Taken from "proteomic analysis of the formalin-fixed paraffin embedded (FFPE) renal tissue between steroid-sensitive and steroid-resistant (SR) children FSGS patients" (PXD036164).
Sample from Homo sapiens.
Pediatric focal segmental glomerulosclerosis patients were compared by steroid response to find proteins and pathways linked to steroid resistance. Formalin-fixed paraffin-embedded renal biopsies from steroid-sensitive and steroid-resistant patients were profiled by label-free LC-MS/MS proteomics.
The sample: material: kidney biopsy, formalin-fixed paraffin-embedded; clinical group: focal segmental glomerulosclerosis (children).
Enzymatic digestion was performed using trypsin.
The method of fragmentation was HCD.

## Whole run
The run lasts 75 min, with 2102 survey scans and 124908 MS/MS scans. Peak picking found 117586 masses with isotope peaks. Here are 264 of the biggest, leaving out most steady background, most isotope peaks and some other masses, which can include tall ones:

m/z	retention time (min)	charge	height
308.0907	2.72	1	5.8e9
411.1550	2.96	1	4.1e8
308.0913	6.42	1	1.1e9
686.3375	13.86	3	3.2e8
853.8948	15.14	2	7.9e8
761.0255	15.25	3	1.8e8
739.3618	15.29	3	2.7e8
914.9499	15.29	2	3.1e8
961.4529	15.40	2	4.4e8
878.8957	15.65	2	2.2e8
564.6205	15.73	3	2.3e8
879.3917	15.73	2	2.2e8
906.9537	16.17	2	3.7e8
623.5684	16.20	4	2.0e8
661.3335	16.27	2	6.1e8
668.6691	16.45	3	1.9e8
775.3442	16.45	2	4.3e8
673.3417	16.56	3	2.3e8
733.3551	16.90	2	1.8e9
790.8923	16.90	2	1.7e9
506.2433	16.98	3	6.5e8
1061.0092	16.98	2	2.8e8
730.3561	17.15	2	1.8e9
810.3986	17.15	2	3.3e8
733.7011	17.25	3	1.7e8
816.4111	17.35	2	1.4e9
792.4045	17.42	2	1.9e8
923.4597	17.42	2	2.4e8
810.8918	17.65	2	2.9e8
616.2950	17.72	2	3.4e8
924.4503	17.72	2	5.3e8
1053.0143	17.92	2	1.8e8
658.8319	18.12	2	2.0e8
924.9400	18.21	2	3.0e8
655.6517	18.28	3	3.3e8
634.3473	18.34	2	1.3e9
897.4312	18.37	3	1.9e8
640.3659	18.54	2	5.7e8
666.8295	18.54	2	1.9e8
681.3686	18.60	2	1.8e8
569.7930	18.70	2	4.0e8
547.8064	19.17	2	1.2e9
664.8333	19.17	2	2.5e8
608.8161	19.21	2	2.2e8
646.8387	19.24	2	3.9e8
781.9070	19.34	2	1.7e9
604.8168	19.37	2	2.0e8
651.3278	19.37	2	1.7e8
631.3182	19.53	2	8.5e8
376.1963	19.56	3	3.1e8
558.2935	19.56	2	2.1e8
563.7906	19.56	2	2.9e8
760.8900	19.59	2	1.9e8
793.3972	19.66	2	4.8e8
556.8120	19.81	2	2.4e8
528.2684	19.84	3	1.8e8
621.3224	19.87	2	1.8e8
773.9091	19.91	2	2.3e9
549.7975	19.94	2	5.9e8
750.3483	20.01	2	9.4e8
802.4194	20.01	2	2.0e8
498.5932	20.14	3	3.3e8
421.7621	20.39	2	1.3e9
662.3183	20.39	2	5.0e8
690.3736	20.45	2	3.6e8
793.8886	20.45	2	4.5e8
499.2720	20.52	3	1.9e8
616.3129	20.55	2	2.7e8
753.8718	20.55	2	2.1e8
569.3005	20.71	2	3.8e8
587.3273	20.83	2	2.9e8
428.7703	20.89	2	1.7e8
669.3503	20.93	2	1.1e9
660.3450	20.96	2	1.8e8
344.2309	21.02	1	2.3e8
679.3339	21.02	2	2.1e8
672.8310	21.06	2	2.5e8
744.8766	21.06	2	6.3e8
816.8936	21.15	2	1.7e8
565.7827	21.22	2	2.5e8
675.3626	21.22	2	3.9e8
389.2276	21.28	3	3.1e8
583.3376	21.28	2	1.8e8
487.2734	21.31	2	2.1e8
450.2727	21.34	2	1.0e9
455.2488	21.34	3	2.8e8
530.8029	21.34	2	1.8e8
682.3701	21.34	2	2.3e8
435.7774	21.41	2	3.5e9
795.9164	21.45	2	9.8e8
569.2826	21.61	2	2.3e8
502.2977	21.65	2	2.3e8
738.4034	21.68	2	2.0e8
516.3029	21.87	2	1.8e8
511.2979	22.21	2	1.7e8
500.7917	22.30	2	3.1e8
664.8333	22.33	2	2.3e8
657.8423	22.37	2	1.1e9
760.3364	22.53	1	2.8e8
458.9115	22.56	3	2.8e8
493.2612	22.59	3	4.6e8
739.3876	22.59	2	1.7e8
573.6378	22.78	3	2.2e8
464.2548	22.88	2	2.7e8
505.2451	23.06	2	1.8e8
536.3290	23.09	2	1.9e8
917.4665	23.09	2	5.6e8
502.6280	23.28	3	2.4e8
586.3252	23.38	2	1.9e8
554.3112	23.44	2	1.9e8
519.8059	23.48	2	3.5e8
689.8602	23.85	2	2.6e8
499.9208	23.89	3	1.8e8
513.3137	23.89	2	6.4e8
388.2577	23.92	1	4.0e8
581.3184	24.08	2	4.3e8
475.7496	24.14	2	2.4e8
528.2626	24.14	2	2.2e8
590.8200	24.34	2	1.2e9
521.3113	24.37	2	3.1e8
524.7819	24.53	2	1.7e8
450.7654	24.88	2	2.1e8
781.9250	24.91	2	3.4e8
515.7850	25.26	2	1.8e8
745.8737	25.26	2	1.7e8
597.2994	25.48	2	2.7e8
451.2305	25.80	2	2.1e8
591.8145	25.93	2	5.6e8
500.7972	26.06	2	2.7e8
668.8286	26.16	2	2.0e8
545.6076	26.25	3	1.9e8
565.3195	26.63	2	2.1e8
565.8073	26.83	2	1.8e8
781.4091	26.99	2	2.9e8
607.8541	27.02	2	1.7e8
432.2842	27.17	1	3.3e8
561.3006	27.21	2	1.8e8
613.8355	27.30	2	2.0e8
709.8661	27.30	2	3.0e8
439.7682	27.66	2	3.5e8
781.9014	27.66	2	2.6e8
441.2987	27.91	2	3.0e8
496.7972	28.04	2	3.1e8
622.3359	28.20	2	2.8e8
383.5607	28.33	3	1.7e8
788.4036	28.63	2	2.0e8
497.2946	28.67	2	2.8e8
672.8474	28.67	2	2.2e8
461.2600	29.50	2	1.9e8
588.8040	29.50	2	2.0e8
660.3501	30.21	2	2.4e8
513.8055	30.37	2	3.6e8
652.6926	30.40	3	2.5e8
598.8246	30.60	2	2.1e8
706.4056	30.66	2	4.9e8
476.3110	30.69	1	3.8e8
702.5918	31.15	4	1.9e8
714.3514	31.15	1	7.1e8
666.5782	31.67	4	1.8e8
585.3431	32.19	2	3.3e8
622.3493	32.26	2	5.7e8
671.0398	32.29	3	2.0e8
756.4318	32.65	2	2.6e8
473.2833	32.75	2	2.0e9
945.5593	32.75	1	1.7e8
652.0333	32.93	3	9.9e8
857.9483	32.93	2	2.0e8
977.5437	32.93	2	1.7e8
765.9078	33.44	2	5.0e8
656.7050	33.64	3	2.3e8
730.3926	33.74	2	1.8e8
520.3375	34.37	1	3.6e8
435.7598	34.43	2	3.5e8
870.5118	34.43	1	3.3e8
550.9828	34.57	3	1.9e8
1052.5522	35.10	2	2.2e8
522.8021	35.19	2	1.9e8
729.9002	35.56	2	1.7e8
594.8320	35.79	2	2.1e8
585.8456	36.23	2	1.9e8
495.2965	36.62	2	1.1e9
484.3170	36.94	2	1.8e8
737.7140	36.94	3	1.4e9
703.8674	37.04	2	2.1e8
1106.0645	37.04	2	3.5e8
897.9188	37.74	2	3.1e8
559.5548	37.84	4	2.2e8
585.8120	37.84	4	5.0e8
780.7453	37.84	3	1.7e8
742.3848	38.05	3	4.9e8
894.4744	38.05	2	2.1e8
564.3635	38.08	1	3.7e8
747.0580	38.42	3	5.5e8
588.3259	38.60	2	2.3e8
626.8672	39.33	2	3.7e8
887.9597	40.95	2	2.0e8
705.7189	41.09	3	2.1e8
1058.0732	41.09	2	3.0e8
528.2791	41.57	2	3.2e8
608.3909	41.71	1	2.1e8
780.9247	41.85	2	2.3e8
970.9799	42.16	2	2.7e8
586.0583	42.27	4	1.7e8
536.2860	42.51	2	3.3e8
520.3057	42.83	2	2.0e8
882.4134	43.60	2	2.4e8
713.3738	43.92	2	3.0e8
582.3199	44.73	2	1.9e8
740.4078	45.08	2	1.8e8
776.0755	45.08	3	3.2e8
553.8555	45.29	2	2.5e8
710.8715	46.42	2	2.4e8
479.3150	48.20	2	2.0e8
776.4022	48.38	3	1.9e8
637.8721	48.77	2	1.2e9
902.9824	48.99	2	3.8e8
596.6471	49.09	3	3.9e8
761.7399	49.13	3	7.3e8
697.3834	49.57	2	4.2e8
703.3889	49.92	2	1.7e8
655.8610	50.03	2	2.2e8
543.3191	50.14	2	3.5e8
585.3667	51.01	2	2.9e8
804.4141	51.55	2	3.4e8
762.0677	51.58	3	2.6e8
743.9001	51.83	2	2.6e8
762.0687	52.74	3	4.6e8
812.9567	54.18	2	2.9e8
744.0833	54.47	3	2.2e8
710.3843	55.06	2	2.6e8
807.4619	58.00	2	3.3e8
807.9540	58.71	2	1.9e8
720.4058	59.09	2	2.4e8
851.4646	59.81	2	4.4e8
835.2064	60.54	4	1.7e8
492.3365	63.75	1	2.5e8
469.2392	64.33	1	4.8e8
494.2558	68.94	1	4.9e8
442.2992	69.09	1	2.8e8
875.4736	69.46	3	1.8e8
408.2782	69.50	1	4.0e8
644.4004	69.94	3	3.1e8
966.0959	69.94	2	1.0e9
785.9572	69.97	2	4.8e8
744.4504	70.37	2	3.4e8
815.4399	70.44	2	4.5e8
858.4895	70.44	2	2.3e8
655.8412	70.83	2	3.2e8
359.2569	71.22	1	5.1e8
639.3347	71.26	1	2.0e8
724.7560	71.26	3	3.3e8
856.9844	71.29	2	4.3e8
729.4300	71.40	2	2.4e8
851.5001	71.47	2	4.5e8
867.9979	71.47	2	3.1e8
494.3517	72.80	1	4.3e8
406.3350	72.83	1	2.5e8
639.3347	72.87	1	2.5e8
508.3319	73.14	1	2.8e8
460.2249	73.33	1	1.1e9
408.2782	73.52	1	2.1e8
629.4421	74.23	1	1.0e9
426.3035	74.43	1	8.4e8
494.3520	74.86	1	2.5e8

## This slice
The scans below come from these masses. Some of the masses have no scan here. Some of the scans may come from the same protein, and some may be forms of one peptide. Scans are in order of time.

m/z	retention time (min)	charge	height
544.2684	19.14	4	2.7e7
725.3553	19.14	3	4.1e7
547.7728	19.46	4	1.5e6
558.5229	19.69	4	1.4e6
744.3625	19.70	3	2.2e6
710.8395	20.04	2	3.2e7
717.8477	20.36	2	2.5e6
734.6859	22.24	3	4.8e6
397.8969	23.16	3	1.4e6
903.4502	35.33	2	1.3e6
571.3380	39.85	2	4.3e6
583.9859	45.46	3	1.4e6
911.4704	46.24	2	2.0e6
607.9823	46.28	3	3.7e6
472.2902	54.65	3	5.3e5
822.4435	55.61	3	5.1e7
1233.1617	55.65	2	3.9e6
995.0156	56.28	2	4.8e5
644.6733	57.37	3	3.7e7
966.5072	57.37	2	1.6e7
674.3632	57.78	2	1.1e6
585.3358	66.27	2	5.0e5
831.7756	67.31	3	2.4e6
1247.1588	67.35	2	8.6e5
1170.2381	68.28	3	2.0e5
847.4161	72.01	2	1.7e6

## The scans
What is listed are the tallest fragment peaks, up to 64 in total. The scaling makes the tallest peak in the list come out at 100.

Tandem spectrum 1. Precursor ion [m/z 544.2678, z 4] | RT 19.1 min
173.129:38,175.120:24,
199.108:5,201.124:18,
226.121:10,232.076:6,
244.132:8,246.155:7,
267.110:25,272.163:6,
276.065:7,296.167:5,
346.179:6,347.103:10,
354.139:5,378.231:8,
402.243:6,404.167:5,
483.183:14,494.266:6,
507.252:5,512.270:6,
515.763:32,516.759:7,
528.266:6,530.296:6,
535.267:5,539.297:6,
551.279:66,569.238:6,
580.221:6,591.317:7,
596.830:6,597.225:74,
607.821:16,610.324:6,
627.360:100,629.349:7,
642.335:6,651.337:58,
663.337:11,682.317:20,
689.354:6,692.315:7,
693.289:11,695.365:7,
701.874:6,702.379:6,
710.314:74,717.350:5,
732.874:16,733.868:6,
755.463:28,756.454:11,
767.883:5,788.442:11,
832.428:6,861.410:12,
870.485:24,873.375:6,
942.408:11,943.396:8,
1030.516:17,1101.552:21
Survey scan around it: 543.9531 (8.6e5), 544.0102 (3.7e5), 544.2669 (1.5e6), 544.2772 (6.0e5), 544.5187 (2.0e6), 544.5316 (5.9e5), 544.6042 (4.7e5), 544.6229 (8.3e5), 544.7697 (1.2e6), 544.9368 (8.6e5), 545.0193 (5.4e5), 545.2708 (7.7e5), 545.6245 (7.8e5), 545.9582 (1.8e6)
Fragment annotation: 627.360 (y5), 710.314 (b6), 597.225 (b5), 551.279 (y9++), 651.337 (y11++), 173.129 (internal-SI-CO), 515.763 (y8++), 755.463 (y6), 267.110 (b2), 175.120 (y1), 870.485 (y7), 1101.552 (y9), 682.317 (a6), 201.124 (internal-SI), 1030.516 (y8), 732.874 (y12++), 607.821 (y10++), 483.183 (b4), 693.289 (b6-NH3), 942.408 (b8-H2O), 226.121 (internal-PQ), 347.103 (internal-AC[+57.0215]D), 378.231 (y6++), 244.132 (internal-DK), 943.396 (b8-NH3), 276.065 (internal-C[+57.0215]D), 232.076 (internal-AC[+57.0215]), 402.243 (y3), 272.163 (internal-SIA), 642.335 (y11-H2O++), 873.375 (b7), 610.324 (y5-NH3), 507.252 (y8-NH3++), 354.139 (b3)
Call: HESENLYSIAC[+57.0215]DKPQQVR [99%]
From: Collagen alpha-2(VI) chain (COL6A2, P12110)

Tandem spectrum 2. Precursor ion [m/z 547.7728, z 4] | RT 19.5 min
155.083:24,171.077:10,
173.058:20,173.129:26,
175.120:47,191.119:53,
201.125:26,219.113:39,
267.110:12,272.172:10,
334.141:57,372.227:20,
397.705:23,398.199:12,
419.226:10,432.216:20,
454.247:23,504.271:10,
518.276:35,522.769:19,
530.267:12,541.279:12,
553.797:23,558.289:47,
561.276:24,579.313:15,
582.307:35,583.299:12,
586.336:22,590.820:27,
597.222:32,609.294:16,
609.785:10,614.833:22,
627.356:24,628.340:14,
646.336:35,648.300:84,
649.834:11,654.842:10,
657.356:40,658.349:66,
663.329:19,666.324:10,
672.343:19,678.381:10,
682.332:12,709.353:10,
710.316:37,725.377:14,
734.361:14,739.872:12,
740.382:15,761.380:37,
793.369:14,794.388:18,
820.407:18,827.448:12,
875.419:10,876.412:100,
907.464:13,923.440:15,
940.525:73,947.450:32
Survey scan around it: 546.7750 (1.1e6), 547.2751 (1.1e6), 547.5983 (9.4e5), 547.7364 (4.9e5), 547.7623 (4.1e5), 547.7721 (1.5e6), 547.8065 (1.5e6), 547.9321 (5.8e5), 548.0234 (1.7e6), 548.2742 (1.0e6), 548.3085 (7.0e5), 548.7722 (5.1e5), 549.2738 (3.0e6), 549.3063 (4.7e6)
Against scan 1, the neutral mass is about 14.02 Da heavier. Shared peaks include scan 1's b2, b5, b6, y1 and y5. Shifted by that mass, divided by the ion's charge: scan 1's y8++ to 522.769, y9++ to 558.289, y10++ to 614.833, y11++ to 658.349, y12++ to 739.872.
Fragment annotation: 658.349 (y11++), 558.289 (y9++), 175.120 (y1), 710.316 (b6), 597.222 (b5), 627.356 (y5), 614.833 (y10++), 522.769 (y8++), 739.872 (y12++), 267.110 (b2), 649.834 (y11-NH3++)
Call: HESENLYSIAC[+57.0215]DK[+14.0157]PQQVR [70%]; HESENLYSIAC[+57.0215]D[+14.0157]KPQQVR [20%]
The peaks do not settle the modification site.
From: Collagen alpha-2(VI) chain (COL6A2, P12110)

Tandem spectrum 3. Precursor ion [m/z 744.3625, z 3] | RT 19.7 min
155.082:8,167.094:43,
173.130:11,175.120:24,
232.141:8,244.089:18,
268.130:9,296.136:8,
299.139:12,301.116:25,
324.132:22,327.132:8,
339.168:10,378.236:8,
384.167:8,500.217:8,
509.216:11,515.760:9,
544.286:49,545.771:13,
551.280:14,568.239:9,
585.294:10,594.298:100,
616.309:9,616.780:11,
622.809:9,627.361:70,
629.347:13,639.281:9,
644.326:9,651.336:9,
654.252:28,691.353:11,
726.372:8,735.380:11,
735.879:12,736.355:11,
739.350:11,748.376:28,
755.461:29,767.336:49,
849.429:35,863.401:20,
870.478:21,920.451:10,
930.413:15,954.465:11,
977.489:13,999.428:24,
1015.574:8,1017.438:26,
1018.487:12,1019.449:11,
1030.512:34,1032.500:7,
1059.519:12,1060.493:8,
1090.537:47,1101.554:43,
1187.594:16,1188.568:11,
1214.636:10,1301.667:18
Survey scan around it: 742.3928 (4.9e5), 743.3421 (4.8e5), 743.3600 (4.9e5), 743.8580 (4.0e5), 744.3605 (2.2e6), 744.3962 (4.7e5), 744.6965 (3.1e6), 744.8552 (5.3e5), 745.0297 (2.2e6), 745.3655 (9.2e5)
Compared with scan 1, this peptide measures about 57.02 Da heavier. Recurring here: scan 1's y6, y6++, y7, y8, y8++, y9, y9++ and y11++. Shifted by that mass: scan 1's b2 to 324.132, b5 to 654.252, b6 to 767.336, b7 to 930.413.
Fragment annotation: 627.361 (y5), 767.336 (b6), 167.094 (a1), 1101.554 (y9), 1030.512 (y8), 755.461 (y6), 654.252 (b5), 1017.438 (b8), 999.428 (b8-H2O), 175.120 (y1), 324.132 (b2), 870.478 (y7), 1301.667 (y11), 930.413 (b7), 551.280 (y9++), 509.216 (b8++), 954.465 (y16++), 1214.636 (y10), 515.760 (y8++), 651.336 (y11++), 378.236 (y6++), 296.136 (a2), 500.217 (b8-H2O++), 384.167 (b6++)
Call: H[+57.0215]ESENLYSIAC[+57.0215]DKPQQVR [60%]; HE[+57.0215]SENLYSIAC[+57.0215]DKPQQVR [10%]
The peaks do not settle the modification site.
From: Collagen alpha-2(VI) chain (COL6A2, P12110), if the peptide is right

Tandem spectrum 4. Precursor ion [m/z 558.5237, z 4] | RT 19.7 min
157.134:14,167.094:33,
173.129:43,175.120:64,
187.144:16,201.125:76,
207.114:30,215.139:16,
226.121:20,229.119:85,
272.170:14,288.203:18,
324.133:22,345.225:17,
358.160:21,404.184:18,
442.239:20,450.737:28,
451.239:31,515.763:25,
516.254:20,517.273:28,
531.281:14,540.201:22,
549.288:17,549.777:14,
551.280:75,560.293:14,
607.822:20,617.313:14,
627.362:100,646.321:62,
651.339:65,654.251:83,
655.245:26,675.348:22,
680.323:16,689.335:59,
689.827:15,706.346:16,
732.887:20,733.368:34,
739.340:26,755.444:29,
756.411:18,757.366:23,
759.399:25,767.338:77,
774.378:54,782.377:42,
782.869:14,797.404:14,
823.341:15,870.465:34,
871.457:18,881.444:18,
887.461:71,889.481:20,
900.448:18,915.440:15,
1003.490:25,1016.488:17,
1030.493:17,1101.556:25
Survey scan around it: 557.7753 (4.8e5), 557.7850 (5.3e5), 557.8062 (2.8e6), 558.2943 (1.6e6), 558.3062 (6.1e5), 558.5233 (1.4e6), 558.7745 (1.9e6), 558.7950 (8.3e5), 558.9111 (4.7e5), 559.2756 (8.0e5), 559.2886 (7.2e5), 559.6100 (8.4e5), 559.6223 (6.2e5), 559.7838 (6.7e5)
Fragment annotation: 627.362 (y5), 654.251 (b5), 767.338 (b6), 551.280 (y9++), 651.339 (y11++), 175.120 (y1), 167.094 (a1), 755.444 (y6), 739.340 (a6), 1101.556 (y9), 515.763 (y8++), 540.201 (b4), 324.133 (b2), 607.822 (y10++)
Call: [+57.0215]-HESENLYSIAC[+57.0215]DKPQQVR [40%]; H[+57.0215]ESENLYSIAC[+57.0215]DKPQQVR [30%]
The peaks do not settle the modification site.
From: Collagen alpha-2(VI) chain (COL6A2, P12110), if the peptide is right

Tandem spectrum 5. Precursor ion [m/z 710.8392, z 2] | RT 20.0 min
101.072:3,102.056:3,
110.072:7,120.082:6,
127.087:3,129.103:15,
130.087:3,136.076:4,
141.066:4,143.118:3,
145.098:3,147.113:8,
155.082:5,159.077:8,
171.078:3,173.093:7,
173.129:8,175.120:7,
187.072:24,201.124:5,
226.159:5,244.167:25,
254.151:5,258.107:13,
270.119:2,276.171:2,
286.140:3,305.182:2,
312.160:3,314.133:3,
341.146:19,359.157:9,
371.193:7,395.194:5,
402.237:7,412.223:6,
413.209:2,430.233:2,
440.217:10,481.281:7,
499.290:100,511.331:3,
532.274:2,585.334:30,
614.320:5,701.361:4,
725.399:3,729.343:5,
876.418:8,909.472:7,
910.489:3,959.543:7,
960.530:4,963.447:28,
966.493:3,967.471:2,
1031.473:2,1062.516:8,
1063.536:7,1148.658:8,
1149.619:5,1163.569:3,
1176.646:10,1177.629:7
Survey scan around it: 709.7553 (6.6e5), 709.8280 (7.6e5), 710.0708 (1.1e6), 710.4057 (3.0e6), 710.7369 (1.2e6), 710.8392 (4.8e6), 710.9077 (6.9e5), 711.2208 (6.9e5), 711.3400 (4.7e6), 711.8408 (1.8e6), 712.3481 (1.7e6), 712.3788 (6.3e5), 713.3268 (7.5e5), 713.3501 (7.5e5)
Fragment annotation: 499.290 (y5), 963.447 (y9), 187.072 (b2), 341.146 (b4-H2O), 129.103 (y1-H2O), 258.107 (b3), 440.217 (b5-H2O), 359.157 (b4), 147.113 (y1), 1062.516 (y10), 159.077 (a2), 876.418 (y8), 173.093 (internal-AT), 481.281 (y5-H2O), 402.237 (y4), 120.082 (imm(F)), 201.124 (y2-NH3), 614.320 (y6), 729.343 (y7), 155.082 (internal-AT-H2O), 130.087 (y1-NH3), 145.098 (internal-AT-CO), 1163.569 (y11), 102.056 (imm(E)), 305.182 (y3)
Call: GEATVSFDDPPSAK [99%]
From: RNA-binding protein FUS (FUS, P35637) (or a close relative)

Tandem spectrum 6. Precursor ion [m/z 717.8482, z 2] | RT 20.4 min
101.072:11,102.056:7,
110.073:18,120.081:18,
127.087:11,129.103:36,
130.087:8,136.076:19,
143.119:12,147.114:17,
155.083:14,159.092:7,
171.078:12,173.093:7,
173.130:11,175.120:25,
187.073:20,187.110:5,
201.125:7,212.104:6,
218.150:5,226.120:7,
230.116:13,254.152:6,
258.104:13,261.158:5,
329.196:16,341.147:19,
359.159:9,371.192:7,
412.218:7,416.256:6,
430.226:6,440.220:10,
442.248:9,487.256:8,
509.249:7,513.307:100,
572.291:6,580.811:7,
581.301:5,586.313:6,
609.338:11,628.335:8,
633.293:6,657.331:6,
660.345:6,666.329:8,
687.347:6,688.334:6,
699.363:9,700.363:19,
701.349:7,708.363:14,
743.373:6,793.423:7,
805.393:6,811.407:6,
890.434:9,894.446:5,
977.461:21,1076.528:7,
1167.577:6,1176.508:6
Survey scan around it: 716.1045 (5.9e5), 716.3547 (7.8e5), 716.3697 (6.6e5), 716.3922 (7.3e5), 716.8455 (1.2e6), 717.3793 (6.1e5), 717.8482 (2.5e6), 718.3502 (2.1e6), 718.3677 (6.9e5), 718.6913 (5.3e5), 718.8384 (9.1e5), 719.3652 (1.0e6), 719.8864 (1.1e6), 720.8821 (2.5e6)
Fragment annotation: -
Call: no reliable match

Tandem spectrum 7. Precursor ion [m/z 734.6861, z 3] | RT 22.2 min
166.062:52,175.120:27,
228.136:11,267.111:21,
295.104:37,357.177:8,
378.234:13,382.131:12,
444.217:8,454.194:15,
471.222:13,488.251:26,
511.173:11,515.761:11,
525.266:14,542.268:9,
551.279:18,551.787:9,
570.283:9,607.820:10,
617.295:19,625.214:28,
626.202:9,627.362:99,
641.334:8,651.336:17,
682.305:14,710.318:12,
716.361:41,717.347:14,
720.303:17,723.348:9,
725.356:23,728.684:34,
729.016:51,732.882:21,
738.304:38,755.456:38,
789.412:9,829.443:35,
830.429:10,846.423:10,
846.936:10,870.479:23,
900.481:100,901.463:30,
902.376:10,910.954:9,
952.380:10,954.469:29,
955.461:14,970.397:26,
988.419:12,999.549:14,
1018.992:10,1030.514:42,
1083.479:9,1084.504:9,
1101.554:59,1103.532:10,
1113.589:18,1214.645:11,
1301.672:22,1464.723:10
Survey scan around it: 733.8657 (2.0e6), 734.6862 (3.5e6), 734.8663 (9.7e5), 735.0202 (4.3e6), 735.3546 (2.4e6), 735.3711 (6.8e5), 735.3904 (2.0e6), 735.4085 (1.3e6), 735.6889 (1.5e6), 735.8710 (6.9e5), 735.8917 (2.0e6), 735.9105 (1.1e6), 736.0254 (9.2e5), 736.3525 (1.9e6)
Against scan 1, this peptide measures about 27.99 Da heavier. The peaks in common include scan 1's y6++, y7, y8, y8++, y9, y9++, y10++ and y11++. Shifted by that mass: that scan's b2 to 295.104, b3 to 382.131, b4 to 511.173, b5 to 625.214, b6 to 738.304.
Fragment annotation: 627.362 (y5), 1101.554 (y9), 166.062 (b1), 729.016 (prec-NH3+++), 1030.514 (y8), 738.304 (b6), 755.456 (y6), 295.104 (b2), 728.684 (prec-H2O+++), 954.469 (y16++), 625.214 (b5), 175.120 (y1), 970.397 (b8-H2O), 870.479 (y7), 1301.672 (y11), 267.111 (a2), 551.279 (y9++), 720.303 (b6-H2O), 651.336 (y11++), 378.234 (y6++), 988.419 (b8), 382.131 (b3), 515.761 (y8++), 511.173 (b4), 1214.645 (y10), 228.136 (internal-NL), 1464.723 (y12), 846.423 (y14++), 1018.992 (y17++), 607.820 (y10++), 1083.479 (b9-H2O), 910.954 (y15++), 789.412 (y13++), 542.268 (y9-H2O++), 1084.504 (y9-NH3), 357.177 (internal-ENL)
Call: [+27.9949]-HESENLYSIAC[+57.0215]DKPQQVR [80%]
From: Collagen alpha-2(VI) chain (COL6A2, P12110), if the peptide is right

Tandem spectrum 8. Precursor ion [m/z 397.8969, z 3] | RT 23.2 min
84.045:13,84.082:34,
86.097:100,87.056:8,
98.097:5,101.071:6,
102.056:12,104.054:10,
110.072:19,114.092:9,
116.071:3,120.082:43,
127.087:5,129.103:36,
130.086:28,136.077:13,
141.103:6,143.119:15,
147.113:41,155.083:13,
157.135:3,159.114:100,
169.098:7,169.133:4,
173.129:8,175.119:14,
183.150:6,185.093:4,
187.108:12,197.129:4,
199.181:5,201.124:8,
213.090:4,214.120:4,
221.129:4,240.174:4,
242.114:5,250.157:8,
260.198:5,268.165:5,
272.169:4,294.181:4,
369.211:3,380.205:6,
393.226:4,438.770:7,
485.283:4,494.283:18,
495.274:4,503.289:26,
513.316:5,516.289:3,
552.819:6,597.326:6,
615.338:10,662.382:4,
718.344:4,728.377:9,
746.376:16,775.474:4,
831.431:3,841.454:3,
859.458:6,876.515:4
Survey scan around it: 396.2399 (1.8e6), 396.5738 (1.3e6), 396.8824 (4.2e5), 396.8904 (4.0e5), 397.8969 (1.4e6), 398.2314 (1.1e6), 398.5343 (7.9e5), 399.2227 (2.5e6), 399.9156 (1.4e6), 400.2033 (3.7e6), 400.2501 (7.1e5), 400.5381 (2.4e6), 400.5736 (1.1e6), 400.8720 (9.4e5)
Fragment annotation: 159.114 (a2), 86.097 (imm(L/I)), 147.113 (y1), 129.103 (y1-H2O), 84.082 (imm(K-NH3)), 130.086 (y1-NH3), 503.289 (y8++), 494.283 (y8-H2O++), 84.045 (imm(E-H2O)), 187.108 (b2), 102.056 (imm(E)), 104.054 (imm(M)), 438.770 (y7++), 169.098 (b2-H2O), 552.819 (y9++), 260.198 (y2), 775.474 (y6), 662.382 (y5), 876.515 (y7), 516.289 (y4-H2O)
Call: SVETLKE[+14.0157]MIK [65%]; SVETLK[+14.0157]EMIK [20%]
The peaks do not settle the modification site.
From: Pyruvate kinase PKM (PKM, P14618)

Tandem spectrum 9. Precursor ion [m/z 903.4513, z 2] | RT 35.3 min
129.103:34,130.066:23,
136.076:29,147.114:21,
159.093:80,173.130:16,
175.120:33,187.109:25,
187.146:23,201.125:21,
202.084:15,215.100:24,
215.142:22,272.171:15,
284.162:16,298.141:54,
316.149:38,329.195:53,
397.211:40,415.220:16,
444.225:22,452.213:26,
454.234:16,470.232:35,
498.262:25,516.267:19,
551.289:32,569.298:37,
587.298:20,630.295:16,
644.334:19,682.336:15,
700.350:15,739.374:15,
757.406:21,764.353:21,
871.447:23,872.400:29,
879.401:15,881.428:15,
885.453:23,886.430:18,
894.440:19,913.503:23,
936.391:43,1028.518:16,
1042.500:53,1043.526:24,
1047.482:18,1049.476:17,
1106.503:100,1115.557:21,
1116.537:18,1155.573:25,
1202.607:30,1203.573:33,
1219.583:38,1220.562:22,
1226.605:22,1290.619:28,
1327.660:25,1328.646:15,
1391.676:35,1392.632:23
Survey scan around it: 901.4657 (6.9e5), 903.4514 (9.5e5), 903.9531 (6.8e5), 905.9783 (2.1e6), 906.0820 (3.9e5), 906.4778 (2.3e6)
Fragment annotation: 1106.503 (y9), 298.141 (b3-H2O), 1042.500 (y9-CH4SO), 936.391 (y7), 397.211 (b4-H2O), 1219.583 (y10), 316.149 (b3), 569.298 (b6-H2O), 470.232 (y3), 1391.676 (y12), 129.103 (y1-H2O), 1290.619 (y11), 187.109 (a2), 1327.660 (y12-CH4SO), 498.262 (b5-H2O), 215.100 (b2), 871.447 (prec-CH4SO++), 147.114 (y1), 757.406 (b8), 764.353 (y5), 587.298 (b6), 516.267 (b5), 894.440 (prec-H2O++), 1049.476 (y8), 415.220 (b4)
Call: DVTVTAIGIGDM[+15.9949]FH[+57.0215]EK [65%]; DVTVTAIGIGDM[+15.9949]FHE[+57.0215]K [10%]
The peaks do not settle the modification site.
From: Collagen alpha-2(VI) chain (COL6A2, P12110), if the peptide is right

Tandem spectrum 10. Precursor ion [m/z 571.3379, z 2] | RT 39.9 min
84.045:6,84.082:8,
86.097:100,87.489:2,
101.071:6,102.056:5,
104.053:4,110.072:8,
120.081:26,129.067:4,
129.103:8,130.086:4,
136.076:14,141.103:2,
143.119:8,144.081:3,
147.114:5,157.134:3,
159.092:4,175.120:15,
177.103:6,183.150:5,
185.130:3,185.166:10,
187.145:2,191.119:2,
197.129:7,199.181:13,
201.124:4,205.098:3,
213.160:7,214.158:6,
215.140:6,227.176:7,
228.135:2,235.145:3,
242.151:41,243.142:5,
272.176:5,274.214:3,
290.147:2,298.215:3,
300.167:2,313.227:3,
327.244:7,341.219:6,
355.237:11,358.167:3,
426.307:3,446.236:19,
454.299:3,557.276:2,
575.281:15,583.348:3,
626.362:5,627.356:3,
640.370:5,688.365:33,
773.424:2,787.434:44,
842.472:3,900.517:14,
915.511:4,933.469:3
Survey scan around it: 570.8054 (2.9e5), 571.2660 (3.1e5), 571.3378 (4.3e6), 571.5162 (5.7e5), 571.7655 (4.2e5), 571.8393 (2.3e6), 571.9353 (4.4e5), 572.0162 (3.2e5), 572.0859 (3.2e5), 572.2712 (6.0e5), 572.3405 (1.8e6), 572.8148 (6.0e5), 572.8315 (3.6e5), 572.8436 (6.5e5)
Fragment annotation: 86.097 (imm(L/I)), 787.434 (y7), 242.151 (b3), 688.365 (y6), 446.236 (y4), 575.281 (y5), 175.120 (y1), 900.517 (y8), 199.181 (internal-LI-CO), 355.237 (b4), 185.166 (internal-IV-CO), 227.176 (internal-LI), 213.160 (internal-IV), 101.071 (a2), 214.158 (a3), 84.045 (imm(E-H2O)), 102.056 (imm(E)), 129.067 (b2), 454.299 (b5), 157.134 (internal-AL-CO), 185.130 (internal-AL), 298.215 (internal-ALI), 426.307 (a5), 290.147 (y2), 557.276 (y5-H2O)
Call: GALIVLEGVDR [99%]
From: Thymidylate kinase (DTYMK, P23919)

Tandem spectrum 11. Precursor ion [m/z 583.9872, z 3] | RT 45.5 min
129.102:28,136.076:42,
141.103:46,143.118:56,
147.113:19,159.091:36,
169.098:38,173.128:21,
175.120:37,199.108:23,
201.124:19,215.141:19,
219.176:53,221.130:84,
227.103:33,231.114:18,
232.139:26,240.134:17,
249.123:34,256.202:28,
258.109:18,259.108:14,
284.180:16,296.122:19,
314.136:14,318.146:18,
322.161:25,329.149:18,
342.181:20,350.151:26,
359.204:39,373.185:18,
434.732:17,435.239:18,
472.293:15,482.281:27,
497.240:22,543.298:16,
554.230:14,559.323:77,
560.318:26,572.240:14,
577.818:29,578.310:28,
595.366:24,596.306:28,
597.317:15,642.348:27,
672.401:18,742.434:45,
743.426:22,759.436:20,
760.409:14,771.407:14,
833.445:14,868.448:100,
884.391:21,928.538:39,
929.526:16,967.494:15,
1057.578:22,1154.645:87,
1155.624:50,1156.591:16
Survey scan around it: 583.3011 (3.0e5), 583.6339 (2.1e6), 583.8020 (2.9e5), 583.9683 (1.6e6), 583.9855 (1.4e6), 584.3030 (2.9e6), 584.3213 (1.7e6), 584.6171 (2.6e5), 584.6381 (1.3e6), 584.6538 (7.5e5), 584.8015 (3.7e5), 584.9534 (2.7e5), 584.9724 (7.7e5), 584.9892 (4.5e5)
Fragment annotation: 1154.645 (y10), 141.103 (a2), 742.434 (y6), 928.538 (y8), 169.098 (b2), 175.120 (y1), 577.818 (y10++), 596.306 (b7), 578.310 (prec-NH3+++), 482.281 (y4), 232.139 (y2), 595.366 (y5), 497.240 (b6), 1057.578 (y9), 296.122 (internal-PES-H2O), 258.109 (internal-GAE), 240.134 (b3), 314.136 (internal-PES)
Call: PAAGAEVPESVFLHLGR [99%]
From: Tumor necrosis factor alpha-induced protein 2 (TNFAIP2, Q03169)

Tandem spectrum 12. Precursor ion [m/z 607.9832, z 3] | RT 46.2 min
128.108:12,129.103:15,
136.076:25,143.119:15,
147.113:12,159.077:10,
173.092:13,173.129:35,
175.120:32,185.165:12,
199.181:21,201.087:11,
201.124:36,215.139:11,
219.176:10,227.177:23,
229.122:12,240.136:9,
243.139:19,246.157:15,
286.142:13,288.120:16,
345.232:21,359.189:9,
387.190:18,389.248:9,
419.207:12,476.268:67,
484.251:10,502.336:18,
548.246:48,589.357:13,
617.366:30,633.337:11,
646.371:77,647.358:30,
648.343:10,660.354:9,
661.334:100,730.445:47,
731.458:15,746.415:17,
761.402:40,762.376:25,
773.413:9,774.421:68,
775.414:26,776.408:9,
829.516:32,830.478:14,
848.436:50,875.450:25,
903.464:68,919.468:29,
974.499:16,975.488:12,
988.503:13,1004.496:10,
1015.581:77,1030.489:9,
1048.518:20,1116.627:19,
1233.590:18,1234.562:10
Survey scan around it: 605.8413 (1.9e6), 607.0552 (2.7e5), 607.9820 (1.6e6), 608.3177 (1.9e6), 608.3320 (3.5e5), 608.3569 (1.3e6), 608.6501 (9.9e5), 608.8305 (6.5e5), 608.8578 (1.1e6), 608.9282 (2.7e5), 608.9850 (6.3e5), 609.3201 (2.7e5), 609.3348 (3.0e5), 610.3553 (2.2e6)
Fragment annotation: 661.334 (b5), 646.371 (y6), 774.421 (b6), 903.464 (b7), 476.268 (y4), 848.436 (y8), 548.246 (b4), 761.402 (y7), 175.120 (y1), 919.468 (y9), 227.177 (internal-IL), 345.232 (y3), 199.181 (internal-IL-CO), 1048.518 (y10), 1233.590 (b11), 974.499 (b8), 288.120 (internal-EAS), 246.157 (y2), 589.357 (y5), 286.142 (internal-DGI), 173.092 (internal-EA-CO), 419.207 (b3), 633.337 (a5), 201.087 (internal-EA), 159.077 (internal-AS)
Call: RFDEILEASDGIMVAR [99%]
From: Pyruvate kinase PKM (PKM, P14618)
Likely co-fragmented peptide: VTGEVLDILTR/2 at m/z 608.36, with 201.124 (b2), 387.190 (b4), 502.336 (y4), 617.366 (y5), 730.445 (y6), 829.516 (y7), 1015.581 (y9), 1116.627 (y10)

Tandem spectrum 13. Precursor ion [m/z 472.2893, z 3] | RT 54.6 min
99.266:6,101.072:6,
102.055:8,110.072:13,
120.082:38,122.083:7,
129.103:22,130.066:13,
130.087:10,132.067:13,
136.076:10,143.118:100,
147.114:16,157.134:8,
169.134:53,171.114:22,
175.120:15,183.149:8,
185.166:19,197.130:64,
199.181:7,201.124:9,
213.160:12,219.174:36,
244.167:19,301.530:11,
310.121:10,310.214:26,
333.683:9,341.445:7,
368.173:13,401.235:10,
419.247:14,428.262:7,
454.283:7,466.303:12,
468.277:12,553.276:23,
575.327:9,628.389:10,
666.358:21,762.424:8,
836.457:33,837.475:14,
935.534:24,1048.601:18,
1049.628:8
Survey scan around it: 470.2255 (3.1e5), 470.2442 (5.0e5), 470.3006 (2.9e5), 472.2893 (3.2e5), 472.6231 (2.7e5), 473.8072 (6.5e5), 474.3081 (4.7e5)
Fragment annotation: 143.118 (a2), 836.457 (y7), 310.214 (internal-IPV), 935.534 (y8), 553.276 (y4), 129.103 (y1-H2O), 171.114 (b2), 666.358 (y5), 244.167 (y2), 147.114 (y1), 110.072 (imm(H)), 468.277 (y8++), 466.303 (internal-PVLVG), 130.087 (y1-NH3), 333.683 (y5++), 762.424 (y6-NH3)
Call: GIPVLVGLLDH[+57.0215]PK [65%]; GIPVLVGLLD[+57.0215]HPK [5%]
The peaks do not settle the modification site.
From: Catenin delta-1 (CTNND1, O60716), if the peptide is right

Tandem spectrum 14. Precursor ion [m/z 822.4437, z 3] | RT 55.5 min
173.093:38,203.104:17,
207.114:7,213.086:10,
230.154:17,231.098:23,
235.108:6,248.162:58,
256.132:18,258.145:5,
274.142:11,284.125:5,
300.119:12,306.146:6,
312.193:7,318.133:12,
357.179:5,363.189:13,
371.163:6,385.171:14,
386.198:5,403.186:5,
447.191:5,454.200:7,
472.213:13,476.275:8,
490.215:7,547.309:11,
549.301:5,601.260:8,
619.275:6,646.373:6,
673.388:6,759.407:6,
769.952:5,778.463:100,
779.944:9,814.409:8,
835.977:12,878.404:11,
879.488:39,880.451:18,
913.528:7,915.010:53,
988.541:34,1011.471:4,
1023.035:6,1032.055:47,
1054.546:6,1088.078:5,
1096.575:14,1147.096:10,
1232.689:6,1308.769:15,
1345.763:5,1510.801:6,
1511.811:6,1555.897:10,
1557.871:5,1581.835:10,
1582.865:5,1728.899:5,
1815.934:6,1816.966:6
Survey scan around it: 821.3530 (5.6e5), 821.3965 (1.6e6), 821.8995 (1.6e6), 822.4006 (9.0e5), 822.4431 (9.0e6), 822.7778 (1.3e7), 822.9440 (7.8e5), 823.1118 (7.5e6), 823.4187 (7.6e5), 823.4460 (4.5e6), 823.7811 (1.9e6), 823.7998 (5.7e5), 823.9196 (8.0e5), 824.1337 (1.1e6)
Fragment annotation: 778.463 (y14++), 248.162 (y2), 915.010 (y17++), 1032.055 (y19++), 879.488 (y16++), 173.093 (b2), 988.541 (y18++), 231.098 (internal-TE), 256.132 (b3-H2O), 203.104 (internal-TE-CO), 230.154 (y2-H2O), 1096.575 (y20++), 385.171 (b4-H2O), 363.189 (y3), 472.213 (b5-H2O), 300.119 (internal-SDP), 835.977 (y15++), 547.309 (y5), 274.142 (b3), 1555.897 (y14), 213.086 (internal-DP), 1147.096 (y21++), 476.275 (y4), 490.215 (b5), 913.528 (y9), 207.114 (internal-SF-CO), 1232.689 (y11), 619.275 (b6-H2O), 646.373 (y6), 235.108 (internal-SF), 306.146 (internal-SFA), 673.388 (y12++), 403.186 (b4), 769.952 (y14-NH3++), 1345.763 (y12), 1088.078 (y20-NH3++)
Call: TATESFASDPILYRPVAVALDTK [99%]
From: Pyruvate kinase PKM (PKM, P14618)

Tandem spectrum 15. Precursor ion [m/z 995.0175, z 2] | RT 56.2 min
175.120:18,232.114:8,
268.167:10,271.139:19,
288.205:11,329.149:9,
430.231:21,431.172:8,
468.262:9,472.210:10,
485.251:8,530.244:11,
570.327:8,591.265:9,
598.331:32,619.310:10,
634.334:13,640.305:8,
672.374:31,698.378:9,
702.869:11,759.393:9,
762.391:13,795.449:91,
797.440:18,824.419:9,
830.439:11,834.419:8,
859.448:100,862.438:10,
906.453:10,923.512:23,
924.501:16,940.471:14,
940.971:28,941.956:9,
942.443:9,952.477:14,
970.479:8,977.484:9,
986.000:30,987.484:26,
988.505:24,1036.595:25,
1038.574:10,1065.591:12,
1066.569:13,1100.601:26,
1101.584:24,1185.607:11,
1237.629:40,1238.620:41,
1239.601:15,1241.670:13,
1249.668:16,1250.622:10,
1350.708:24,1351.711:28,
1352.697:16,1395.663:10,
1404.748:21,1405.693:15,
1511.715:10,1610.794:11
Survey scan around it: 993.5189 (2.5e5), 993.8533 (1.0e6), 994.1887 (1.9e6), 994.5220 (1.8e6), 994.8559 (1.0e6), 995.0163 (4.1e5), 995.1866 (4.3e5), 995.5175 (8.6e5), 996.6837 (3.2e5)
Fragment annotation: 986.000 (prec-H2O++), 1404.748 (y10), 175.120 (y1), 1241.670 (y9), 288.205 (y2), 830.439 (y13++), 702.869 (y10++), 472.210 (b5), 942.443 (b8)
Call: EAEAAIYH[+57.0215]LQLFEELR [40%]
From: Pyruvate kinase PKM (PKM, P14618), if the peptide is right

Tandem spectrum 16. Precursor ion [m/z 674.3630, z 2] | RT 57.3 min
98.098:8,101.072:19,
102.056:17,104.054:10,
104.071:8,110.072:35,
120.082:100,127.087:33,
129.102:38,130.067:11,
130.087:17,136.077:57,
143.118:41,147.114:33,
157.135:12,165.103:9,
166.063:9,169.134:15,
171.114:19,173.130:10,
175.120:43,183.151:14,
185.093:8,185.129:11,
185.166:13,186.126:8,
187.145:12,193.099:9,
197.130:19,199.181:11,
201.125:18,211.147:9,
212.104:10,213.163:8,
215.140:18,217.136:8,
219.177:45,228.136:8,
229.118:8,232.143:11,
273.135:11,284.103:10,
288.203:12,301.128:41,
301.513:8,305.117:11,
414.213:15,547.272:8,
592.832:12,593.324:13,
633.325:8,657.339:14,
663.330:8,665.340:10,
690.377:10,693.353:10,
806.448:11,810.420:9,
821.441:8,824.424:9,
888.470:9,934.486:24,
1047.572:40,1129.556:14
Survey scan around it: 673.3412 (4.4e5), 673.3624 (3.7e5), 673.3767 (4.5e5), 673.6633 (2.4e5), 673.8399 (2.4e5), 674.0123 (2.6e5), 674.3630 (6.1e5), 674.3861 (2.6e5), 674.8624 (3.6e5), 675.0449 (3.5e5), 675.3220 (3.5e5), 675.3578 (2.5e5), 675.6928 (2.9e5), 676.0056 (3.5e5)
Fragment annotation: 120.082 (imm(F)), 136.077 (imm(Y)), 175.120 (y1), 301.128 (b2), 1047.572 (y8), 110.072 (imm(H)), 934.486 (y7), 101.072 (imm(Q)), 102.056 (imm(E)), 414.213 (b3), 592.832 (y9++), 288.203 (y2), 806.448 (y6), 273.135 (a2), 693.353 (y5), 665.340 (prec-H2O++)
Call: YHLQLFEELR [99%]
From: Pyruvate kinase PKM (PKM, P14618)

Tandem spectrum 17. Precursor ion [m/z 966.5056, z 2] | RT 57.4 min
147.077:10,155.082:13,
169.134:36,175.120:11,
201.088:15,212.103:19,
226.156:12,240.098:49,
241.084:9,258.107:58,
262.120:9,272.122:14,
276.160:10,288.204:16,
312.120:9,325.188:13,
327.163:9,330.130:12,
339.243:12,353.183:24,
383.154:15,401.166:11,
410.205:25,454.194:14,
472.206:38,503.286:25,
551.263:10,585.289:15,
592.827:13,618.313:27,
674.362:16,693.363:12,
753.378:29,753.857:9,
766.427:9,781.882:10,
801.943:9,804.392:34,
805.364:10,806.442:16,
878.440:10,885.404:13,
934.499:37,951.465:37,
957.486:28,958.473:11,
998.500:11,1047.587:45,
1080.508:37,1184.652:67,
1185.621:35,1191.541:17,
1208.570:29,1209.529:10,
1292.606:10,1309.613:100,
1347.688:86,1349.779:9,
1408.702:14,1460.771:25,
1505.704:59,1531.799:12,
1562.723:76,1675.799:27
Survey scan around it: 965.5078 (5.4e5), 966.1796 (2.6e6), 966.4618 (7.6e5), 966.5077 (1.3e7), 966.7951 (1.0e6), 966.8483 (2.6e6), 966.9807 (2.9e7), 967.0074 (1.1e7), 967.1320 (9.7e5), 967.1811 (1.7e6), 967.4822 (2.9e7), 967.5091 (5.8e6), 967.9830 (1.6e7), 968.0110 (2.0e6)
Relative to scan 16, this peptide measures about 584.29 Da heavier. Shared peaks include scan 16's y1, y2, y5, y6, y7, y8 and y9++. Moved by the same mass: scan 16's b2 to 885.404 (b8 here), b3 to 998.500 (b9 here).
Fragment annotation: 1347.688 (y10), 1184.652 (y9), 1047.587 (y8), 472.206 (b5), 934.499 (y7), 957.486 (prec-H2O++), 1460.771 (y11), 288.204 (y2), 806.442 (y6), 674.362 (y10++), 383.154 (b4-H2O), 585.289 (b6), 201.088 (b2), 454.194 (b5-H2O), 885.404 (b8), 592.827 (y9++), 330.130 (b3), 693.363 (y5), 1531.799 (y12), 998.500 (b9), 401.166 (b4), 175.120 (y1), 766.427 (y12++), 801.943 (y13++), 312.120 (b3-H2O)
Call: EAEAAIYHLQLFEELR [99%]
From: Pyruvate kinase PKM (PKM, P14618)
Likely co-fragmented peptide: EQLGPVTQEFWDNLEK/2 at m/z 966.98, with 258.107 (b2), 503.286 (y4), 618.313 (y5), 804.392 (y6), 951.465 (y7), 1080.508 (y8), 1208.570 (y9), 1309.613 (y10)

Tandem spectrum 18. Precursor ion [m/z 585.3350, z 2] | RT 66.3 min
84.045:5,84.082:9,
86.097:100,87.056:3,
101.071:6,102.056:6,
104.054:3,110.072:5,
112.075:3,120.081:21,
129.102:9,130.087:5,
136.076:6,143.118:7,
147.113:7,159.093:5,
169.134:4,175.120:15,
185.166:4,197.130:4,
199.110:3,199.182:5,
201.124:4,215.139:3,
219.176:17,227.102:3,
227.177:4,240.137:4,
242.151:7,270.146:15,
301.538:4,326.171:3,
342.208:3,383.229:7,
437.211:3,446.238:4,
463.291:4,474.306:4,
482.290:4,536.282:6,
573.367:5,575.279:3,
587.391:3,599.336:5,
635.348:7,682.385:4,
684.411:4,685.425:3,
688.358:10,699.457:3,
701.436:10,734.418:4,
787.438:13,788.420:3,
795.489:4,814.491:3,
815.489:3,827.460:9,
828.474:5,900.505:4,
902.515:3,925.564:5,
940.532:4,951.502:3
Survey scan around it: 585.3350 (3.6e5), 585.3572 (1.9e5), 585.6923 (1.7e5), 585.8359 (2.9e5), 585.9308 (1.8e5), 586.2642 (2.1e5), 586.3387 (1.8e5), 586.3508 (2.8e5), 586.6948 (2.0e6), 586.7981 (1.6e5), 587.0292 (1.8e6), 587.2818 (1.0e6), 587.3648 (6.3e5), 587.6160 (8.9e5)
Against scan 10, the neutral mass is about 27.99 Da heavier. Shared peaks include scan 10's y1, y4, y5, y6, y7 and y8. Shifted by that mass: that scan's b3 to 270.146, b4 to 383.229, b5 to 482.290.
Fragment annotation: 86.097 (imm(L/I)), 270.146 (b3), 175.120 (y1), 787.438 (y7), 688.358 (y6), 383.229 (b4), 242.151 (a3), 102.056 (imm(E)), 84.045 (imm(E-H2O)), 446.238 (y4), 900.505 (y8), 482.290 (b5), 575.279 (y5)
Call: [+27.9949]-GALIVLEGVDR [75%]
From: Thymidylate kinase (DTYMK, P23919), if the peptide is right

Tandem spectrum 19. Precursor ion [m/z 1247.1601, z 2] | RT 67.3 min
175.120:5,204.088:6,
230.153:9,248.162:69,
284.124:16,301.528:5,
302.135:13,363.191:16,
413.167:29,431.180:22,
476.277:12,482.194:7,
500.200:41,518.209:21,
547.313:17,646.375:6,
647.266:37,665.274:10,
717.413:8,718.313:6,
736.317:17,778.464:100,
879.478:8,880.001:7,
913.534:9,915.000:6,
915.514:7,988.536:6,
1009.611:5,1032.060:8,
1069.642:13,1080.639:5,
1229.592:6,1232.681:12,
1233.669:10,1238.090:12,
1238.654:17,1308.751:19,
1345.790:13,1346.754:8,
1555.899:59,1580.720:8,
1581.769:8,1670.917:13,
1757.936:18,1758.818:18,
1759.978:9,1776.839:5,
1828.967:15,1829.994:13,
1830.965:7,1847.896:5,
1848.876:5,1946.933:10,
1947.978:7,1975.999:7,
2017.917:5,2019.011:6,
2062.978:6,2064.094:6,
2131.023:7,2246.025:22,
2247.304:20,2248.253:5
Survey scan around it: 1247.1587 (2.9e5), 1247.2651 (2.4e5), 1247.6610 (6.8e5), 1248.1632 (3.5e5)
Compared with scan 14, this peptide measures about 28.00 Da heavier. Recurring here: that scan's y11, y12, y14, y14++, y16++, y17++, y18++ and y19++. Shifted by that mass: scan 14's b3 to 302.135, b4 to 431.180, b5 to 518.209.
Fragment annotation: 778.464 (y14++), 248.162 (y2), 1555.899 (y14), 500.200 (b5-H2O), 647.266 (b6-H2O), 413.167 (b4-H2O), 431.180 (b4), 518.209 (b5), 547.313 (y5), 736.317 (b7), 1238.654 (prec-NH3++), 284.124 (b3-H2O), 363.191 (y3), 1345.790 (y12), 302.135 (b3), 1670.917 (y15), 1069.642 (y10), 476.277 (y4), 1232.681 (y11), 665.274 (b6), 913.534 (y9), 230.153 (y2-H2O), 879.478 (y16++), 717.413 (y7), 1032.060 (y19++), 988.536 (y18++), 646.375 (y6), 718.313 (b7-H2O), 915.000 (y17++), 1847.896 (b17)
Call: [+27.9949]-TATESFASDPILYRPVAVALDTK [90%]
From: Pyruvate kinase PKM (PKM, P14618)

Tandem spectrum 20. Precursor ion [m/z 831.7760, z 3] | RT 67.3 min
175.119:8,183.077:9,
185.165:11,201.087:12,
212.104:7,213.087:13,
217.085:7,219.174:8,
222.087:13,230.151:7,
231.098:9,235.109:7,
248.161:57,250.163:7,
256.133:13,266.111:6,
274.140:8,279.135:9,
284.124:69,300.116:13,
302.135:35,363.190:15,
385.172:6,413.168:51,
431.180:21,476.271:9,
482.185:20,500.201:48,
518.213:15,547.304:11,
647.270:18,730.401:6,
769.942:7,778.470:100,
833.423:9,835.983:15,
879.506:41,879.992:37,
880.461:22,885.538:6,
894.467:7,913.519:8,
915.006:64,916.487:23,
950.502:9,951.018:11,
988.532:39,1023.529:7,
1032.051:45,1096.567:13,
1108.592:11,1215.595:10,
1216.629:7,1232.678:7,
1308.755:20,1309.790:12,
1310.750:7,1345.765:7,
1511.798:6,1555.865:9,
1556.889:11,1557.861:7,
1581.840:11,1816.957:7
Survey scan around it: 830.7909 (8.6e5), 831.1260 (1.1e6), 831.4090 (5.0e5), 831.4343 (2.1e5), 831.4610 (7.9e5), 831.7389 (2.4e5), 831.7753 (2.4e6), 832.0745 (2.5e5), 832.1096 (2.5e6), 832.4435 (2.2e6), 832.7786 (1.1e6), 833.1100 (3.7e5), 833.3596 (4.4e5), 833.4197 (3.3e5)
The same neutral mass as scan 19, at another charge and at about the same time. Shared peaks include scan 19's y5, y9, y11, y12, y14++, y17++, y18++ and y19++.
Fragment annotation: 778.470 (y14++), 284.124 (b3-H2O), 915.006 (y17++), 248.161 (y2), 413.168 (b4-H2O), 500.201 (b5-H2O), 1032.051 (y19++), 879.506 (y16++), 988.532 (y18++), 302.135 (b3), 431.180 (b4), 647.270 (b6-H2O), 835.983 (y15++), 363.190 (y3), 518.213 (b5), 300.116 (internal-SDP), 1096.567 (y20++), 213.087 (internal-DP), 201.087 (b2), 547.304 (y5), 183.077 (b2-H2O), 231.098 (internal-TE), 476.271 (y4), 274.140 (a3), 913.519 (y9), 230.151 (y2-H2O), 235.109 (internal-SF), 1023.529 (y19-NH3++), 1232.678 (y11), 769.942 (y14-NH3++), 1345.765 (y12)
Call: [+27.9949]-TATESFASDPILYRPVAVALDTK [90%]
From: Pyruvate kinase PKM (PKM, P14618)

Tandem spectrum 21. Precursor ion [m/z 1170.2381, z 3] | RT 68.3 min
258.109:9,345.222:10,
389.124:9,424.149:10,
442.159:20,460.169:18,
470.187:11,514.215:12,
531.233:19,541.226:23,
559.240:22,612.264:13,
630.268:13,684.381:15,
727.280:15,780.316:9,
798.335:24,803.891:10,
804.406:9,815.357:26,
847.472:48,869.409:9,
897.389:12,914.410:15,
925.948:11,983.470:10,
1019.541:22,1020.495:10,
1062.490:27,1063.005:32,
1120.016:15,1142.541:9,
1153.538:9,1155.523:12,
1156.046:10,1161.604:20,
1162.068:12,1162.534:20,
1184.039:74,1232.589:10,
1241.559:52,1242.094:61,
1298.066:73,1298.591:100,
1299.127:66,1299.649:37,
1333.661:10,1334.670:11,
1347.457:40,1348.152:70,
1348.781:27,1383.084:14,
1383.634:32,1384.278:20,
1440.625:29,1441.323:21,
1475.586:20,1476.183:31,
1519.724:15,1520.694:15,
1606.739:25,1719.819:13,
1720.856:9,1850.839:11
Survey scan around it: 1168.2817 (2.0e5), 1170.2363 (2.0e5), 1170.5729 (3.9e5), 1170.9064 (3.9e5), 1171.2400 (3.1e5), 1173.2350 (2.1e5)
Fragment annotation: 1241.559 (y23++), 847.472 (y7), 815.357 (b9), 798.335 (b9-NH3), 541.226 (b6-H2O), 559.240 (b6), 1161.604 (y10), 442.159 (b5-H2O), 460.169 (b5), 727.280 (b8-NH3), 914.410 (b10), 630.268 (b7), 612.264 (b7-H2O), 897.389 (b10-NH3), 345.222 (y3), 1232.589 (y23-H2O++), 258.109 (b3), 1142.541 (b12)
Call: AEGSDVANAVLDGADC[+57.0215]IMLSGETAK[+14.0157]GDYPLEAVR [20%]; AEGSDVANAVLDGADC[+57.0215]IMLSGE[+14.0157]TAKGDYPLEAVR [5%]; AEGSDVANAVLDGADC[+57.0215]IMLSGETAKGD[+14.0157]YPLEAVR [5%]
The peaks do not settle the modification site.
From: Pyruvate kinase PKM (PKM, P14618), if the peptide is right

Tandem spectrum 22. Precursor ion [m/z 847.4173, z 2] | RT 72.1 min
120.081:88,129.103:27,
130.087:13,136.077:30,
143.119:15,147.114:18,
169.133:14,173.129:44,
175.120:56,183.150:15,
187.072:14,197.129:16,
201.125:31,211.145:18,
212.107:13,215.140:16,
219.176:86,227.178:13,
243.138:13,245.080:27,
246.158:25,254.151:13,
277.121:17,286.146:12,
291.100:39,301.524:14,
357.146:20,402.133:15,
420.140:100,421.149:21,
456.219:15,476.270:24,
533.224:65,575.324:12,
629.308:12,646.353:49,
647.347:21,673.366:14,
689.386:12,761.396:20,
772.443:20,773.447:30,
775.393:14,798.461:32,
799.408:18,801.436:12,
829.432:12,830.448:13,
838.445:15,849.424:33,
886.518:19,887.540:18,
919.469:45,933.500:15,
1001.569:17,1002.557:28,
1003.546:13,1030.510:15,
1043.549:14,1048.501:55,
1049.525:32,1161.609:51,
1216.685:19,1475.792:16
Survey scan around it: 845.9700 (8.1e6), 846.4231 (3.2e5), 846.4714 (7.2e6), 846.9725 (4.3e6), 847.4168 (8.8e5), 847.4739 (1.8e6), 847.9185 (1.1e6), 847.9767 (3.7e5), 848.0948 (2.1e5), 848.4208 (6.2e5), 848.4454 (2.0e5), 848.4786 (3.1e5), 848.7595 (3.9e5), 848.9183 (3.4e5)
Against scan 12, this peptide measures about 128.11 Da lighter. Recurring here: that scan's y1, y2, y4, y7, y9 and y10. Shifted by that mass: scan 12's b3 to 291.100 (b2 here), b4 to 420.140 (b3 here), b5 to 533.224 (b4 here).
Fragment annotation: 420.140 (b3), 120.081 (imm(F)), 533.224 (b4), 175.120 (y1), 1048.501 (y10), 1161.609 (y11), 919.469 (y9), 291.100 (b2), 246.158 (y2), 476.270 (y4), 761.396 (y7), 1030.510 (y10-H2O), 402.133 (b3-H2O)
Call: [+27.9949]-FDEILEASDGIMVAR [85%]
From: Pyruvate kinase PKM (PKM, P14618)

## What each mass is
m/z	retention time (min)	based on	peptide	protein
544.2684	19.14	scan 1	HESENLYSIAC[+57.0215]DKPQQVR	COL6A2
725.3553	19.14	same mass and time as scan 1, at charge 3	HESENLYSIAC[+57.0215]DKPQQVR	COL6A2
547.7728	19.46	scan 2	HESENLYSIAC[+57.0215]DK[+14.0157]PQQVR (site uncertain)	COL6A2
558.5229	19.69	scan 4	[+57.0215]-HESENLYSIAC[+57.0215]DKPQQVR (only a guess)	COL6A2, if the peptide is right
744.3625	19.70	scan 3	H[+57.0215]ESENLYSIAC[+57.0215]DKPQQVR (uncertain)	COL6A2, if the peptide is right
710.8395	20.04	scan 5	GEATVSFDDPPSAK	FUS (or a close relative)
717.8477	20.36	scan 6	no label	-
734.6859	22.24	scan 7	[+27.9949]-HESENLYSIAC[+57.0215]DKPQQVR (uncertain)	COL6A2, if the peptide is right
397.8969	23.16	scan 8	SVETLKE[+14.0157]MIK (site uncertain)	PKM
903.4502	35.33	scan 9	DVTVTAIGIGDM[+15.9949]FH[+57.0215]EK (uncertain)	COL6A2, if the peptide is right
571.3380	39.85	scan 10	GALIVLEGVDR	DTYMK
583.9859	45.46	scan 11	PAAGAEVPESVFLHLGR	TNFAIP2
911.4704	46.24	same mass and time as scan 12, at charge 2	RFDEILEASDGIMVAR	PKM
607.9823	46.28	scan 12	RFDEILEASDGIMVAR	PKM
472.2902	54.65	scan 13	GIPVLVGLLDH[+57.0215]PK (uncertain)	CTNND1, if the peptide is right
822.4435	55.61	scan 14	TATESFASDPILYRPVAVALDTK	PKM
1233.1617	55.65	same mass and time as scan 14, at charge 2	TATESFASDPILYRPVAVALDTK	PKM
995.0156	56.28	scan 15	EAEAAIYH[+57.0215]LQLFEELR (only a guess)	PKM, if the peptide is right
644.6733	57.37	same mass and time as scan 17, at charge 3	EAEAAIYHLQLFEELR	PKM
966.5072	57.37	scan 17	EAEAAIYHLQLFEELR	PKM
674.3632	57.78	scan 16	YHLQLFEELR	PKM
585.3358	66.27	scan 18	[+27.9949]-GALIVLEGVDR (uncertain)	DTYMK, if the peptide is right
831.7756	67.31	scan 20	[+27.9949]-TATESFASDPILYRPVAVALDTK	PKM
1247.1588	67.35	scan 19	[+27.9949]-TATESFASDPILYRPVAVALDTK	PKM
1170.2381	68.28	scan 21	AEGSDVANAVLDGADC[+57.0215]IMLSGETAK[+14.0157]GDYPLEAVR (only a guess)	PKM, if the peptide is right
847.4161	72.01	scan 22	[+27.9949]-FDEILEASDGIMVAR	PKM

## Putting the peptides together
- Scans 8, 12, 14, 16, 17, 19, 20 and 22: 6 peptides of Pyruvate kinase PKM (PKM, P14618). These scans cover residues 57-66, 93-115, 279-294 and 384-399 of its 531 residues. Scans 15 and 21 may belong here too.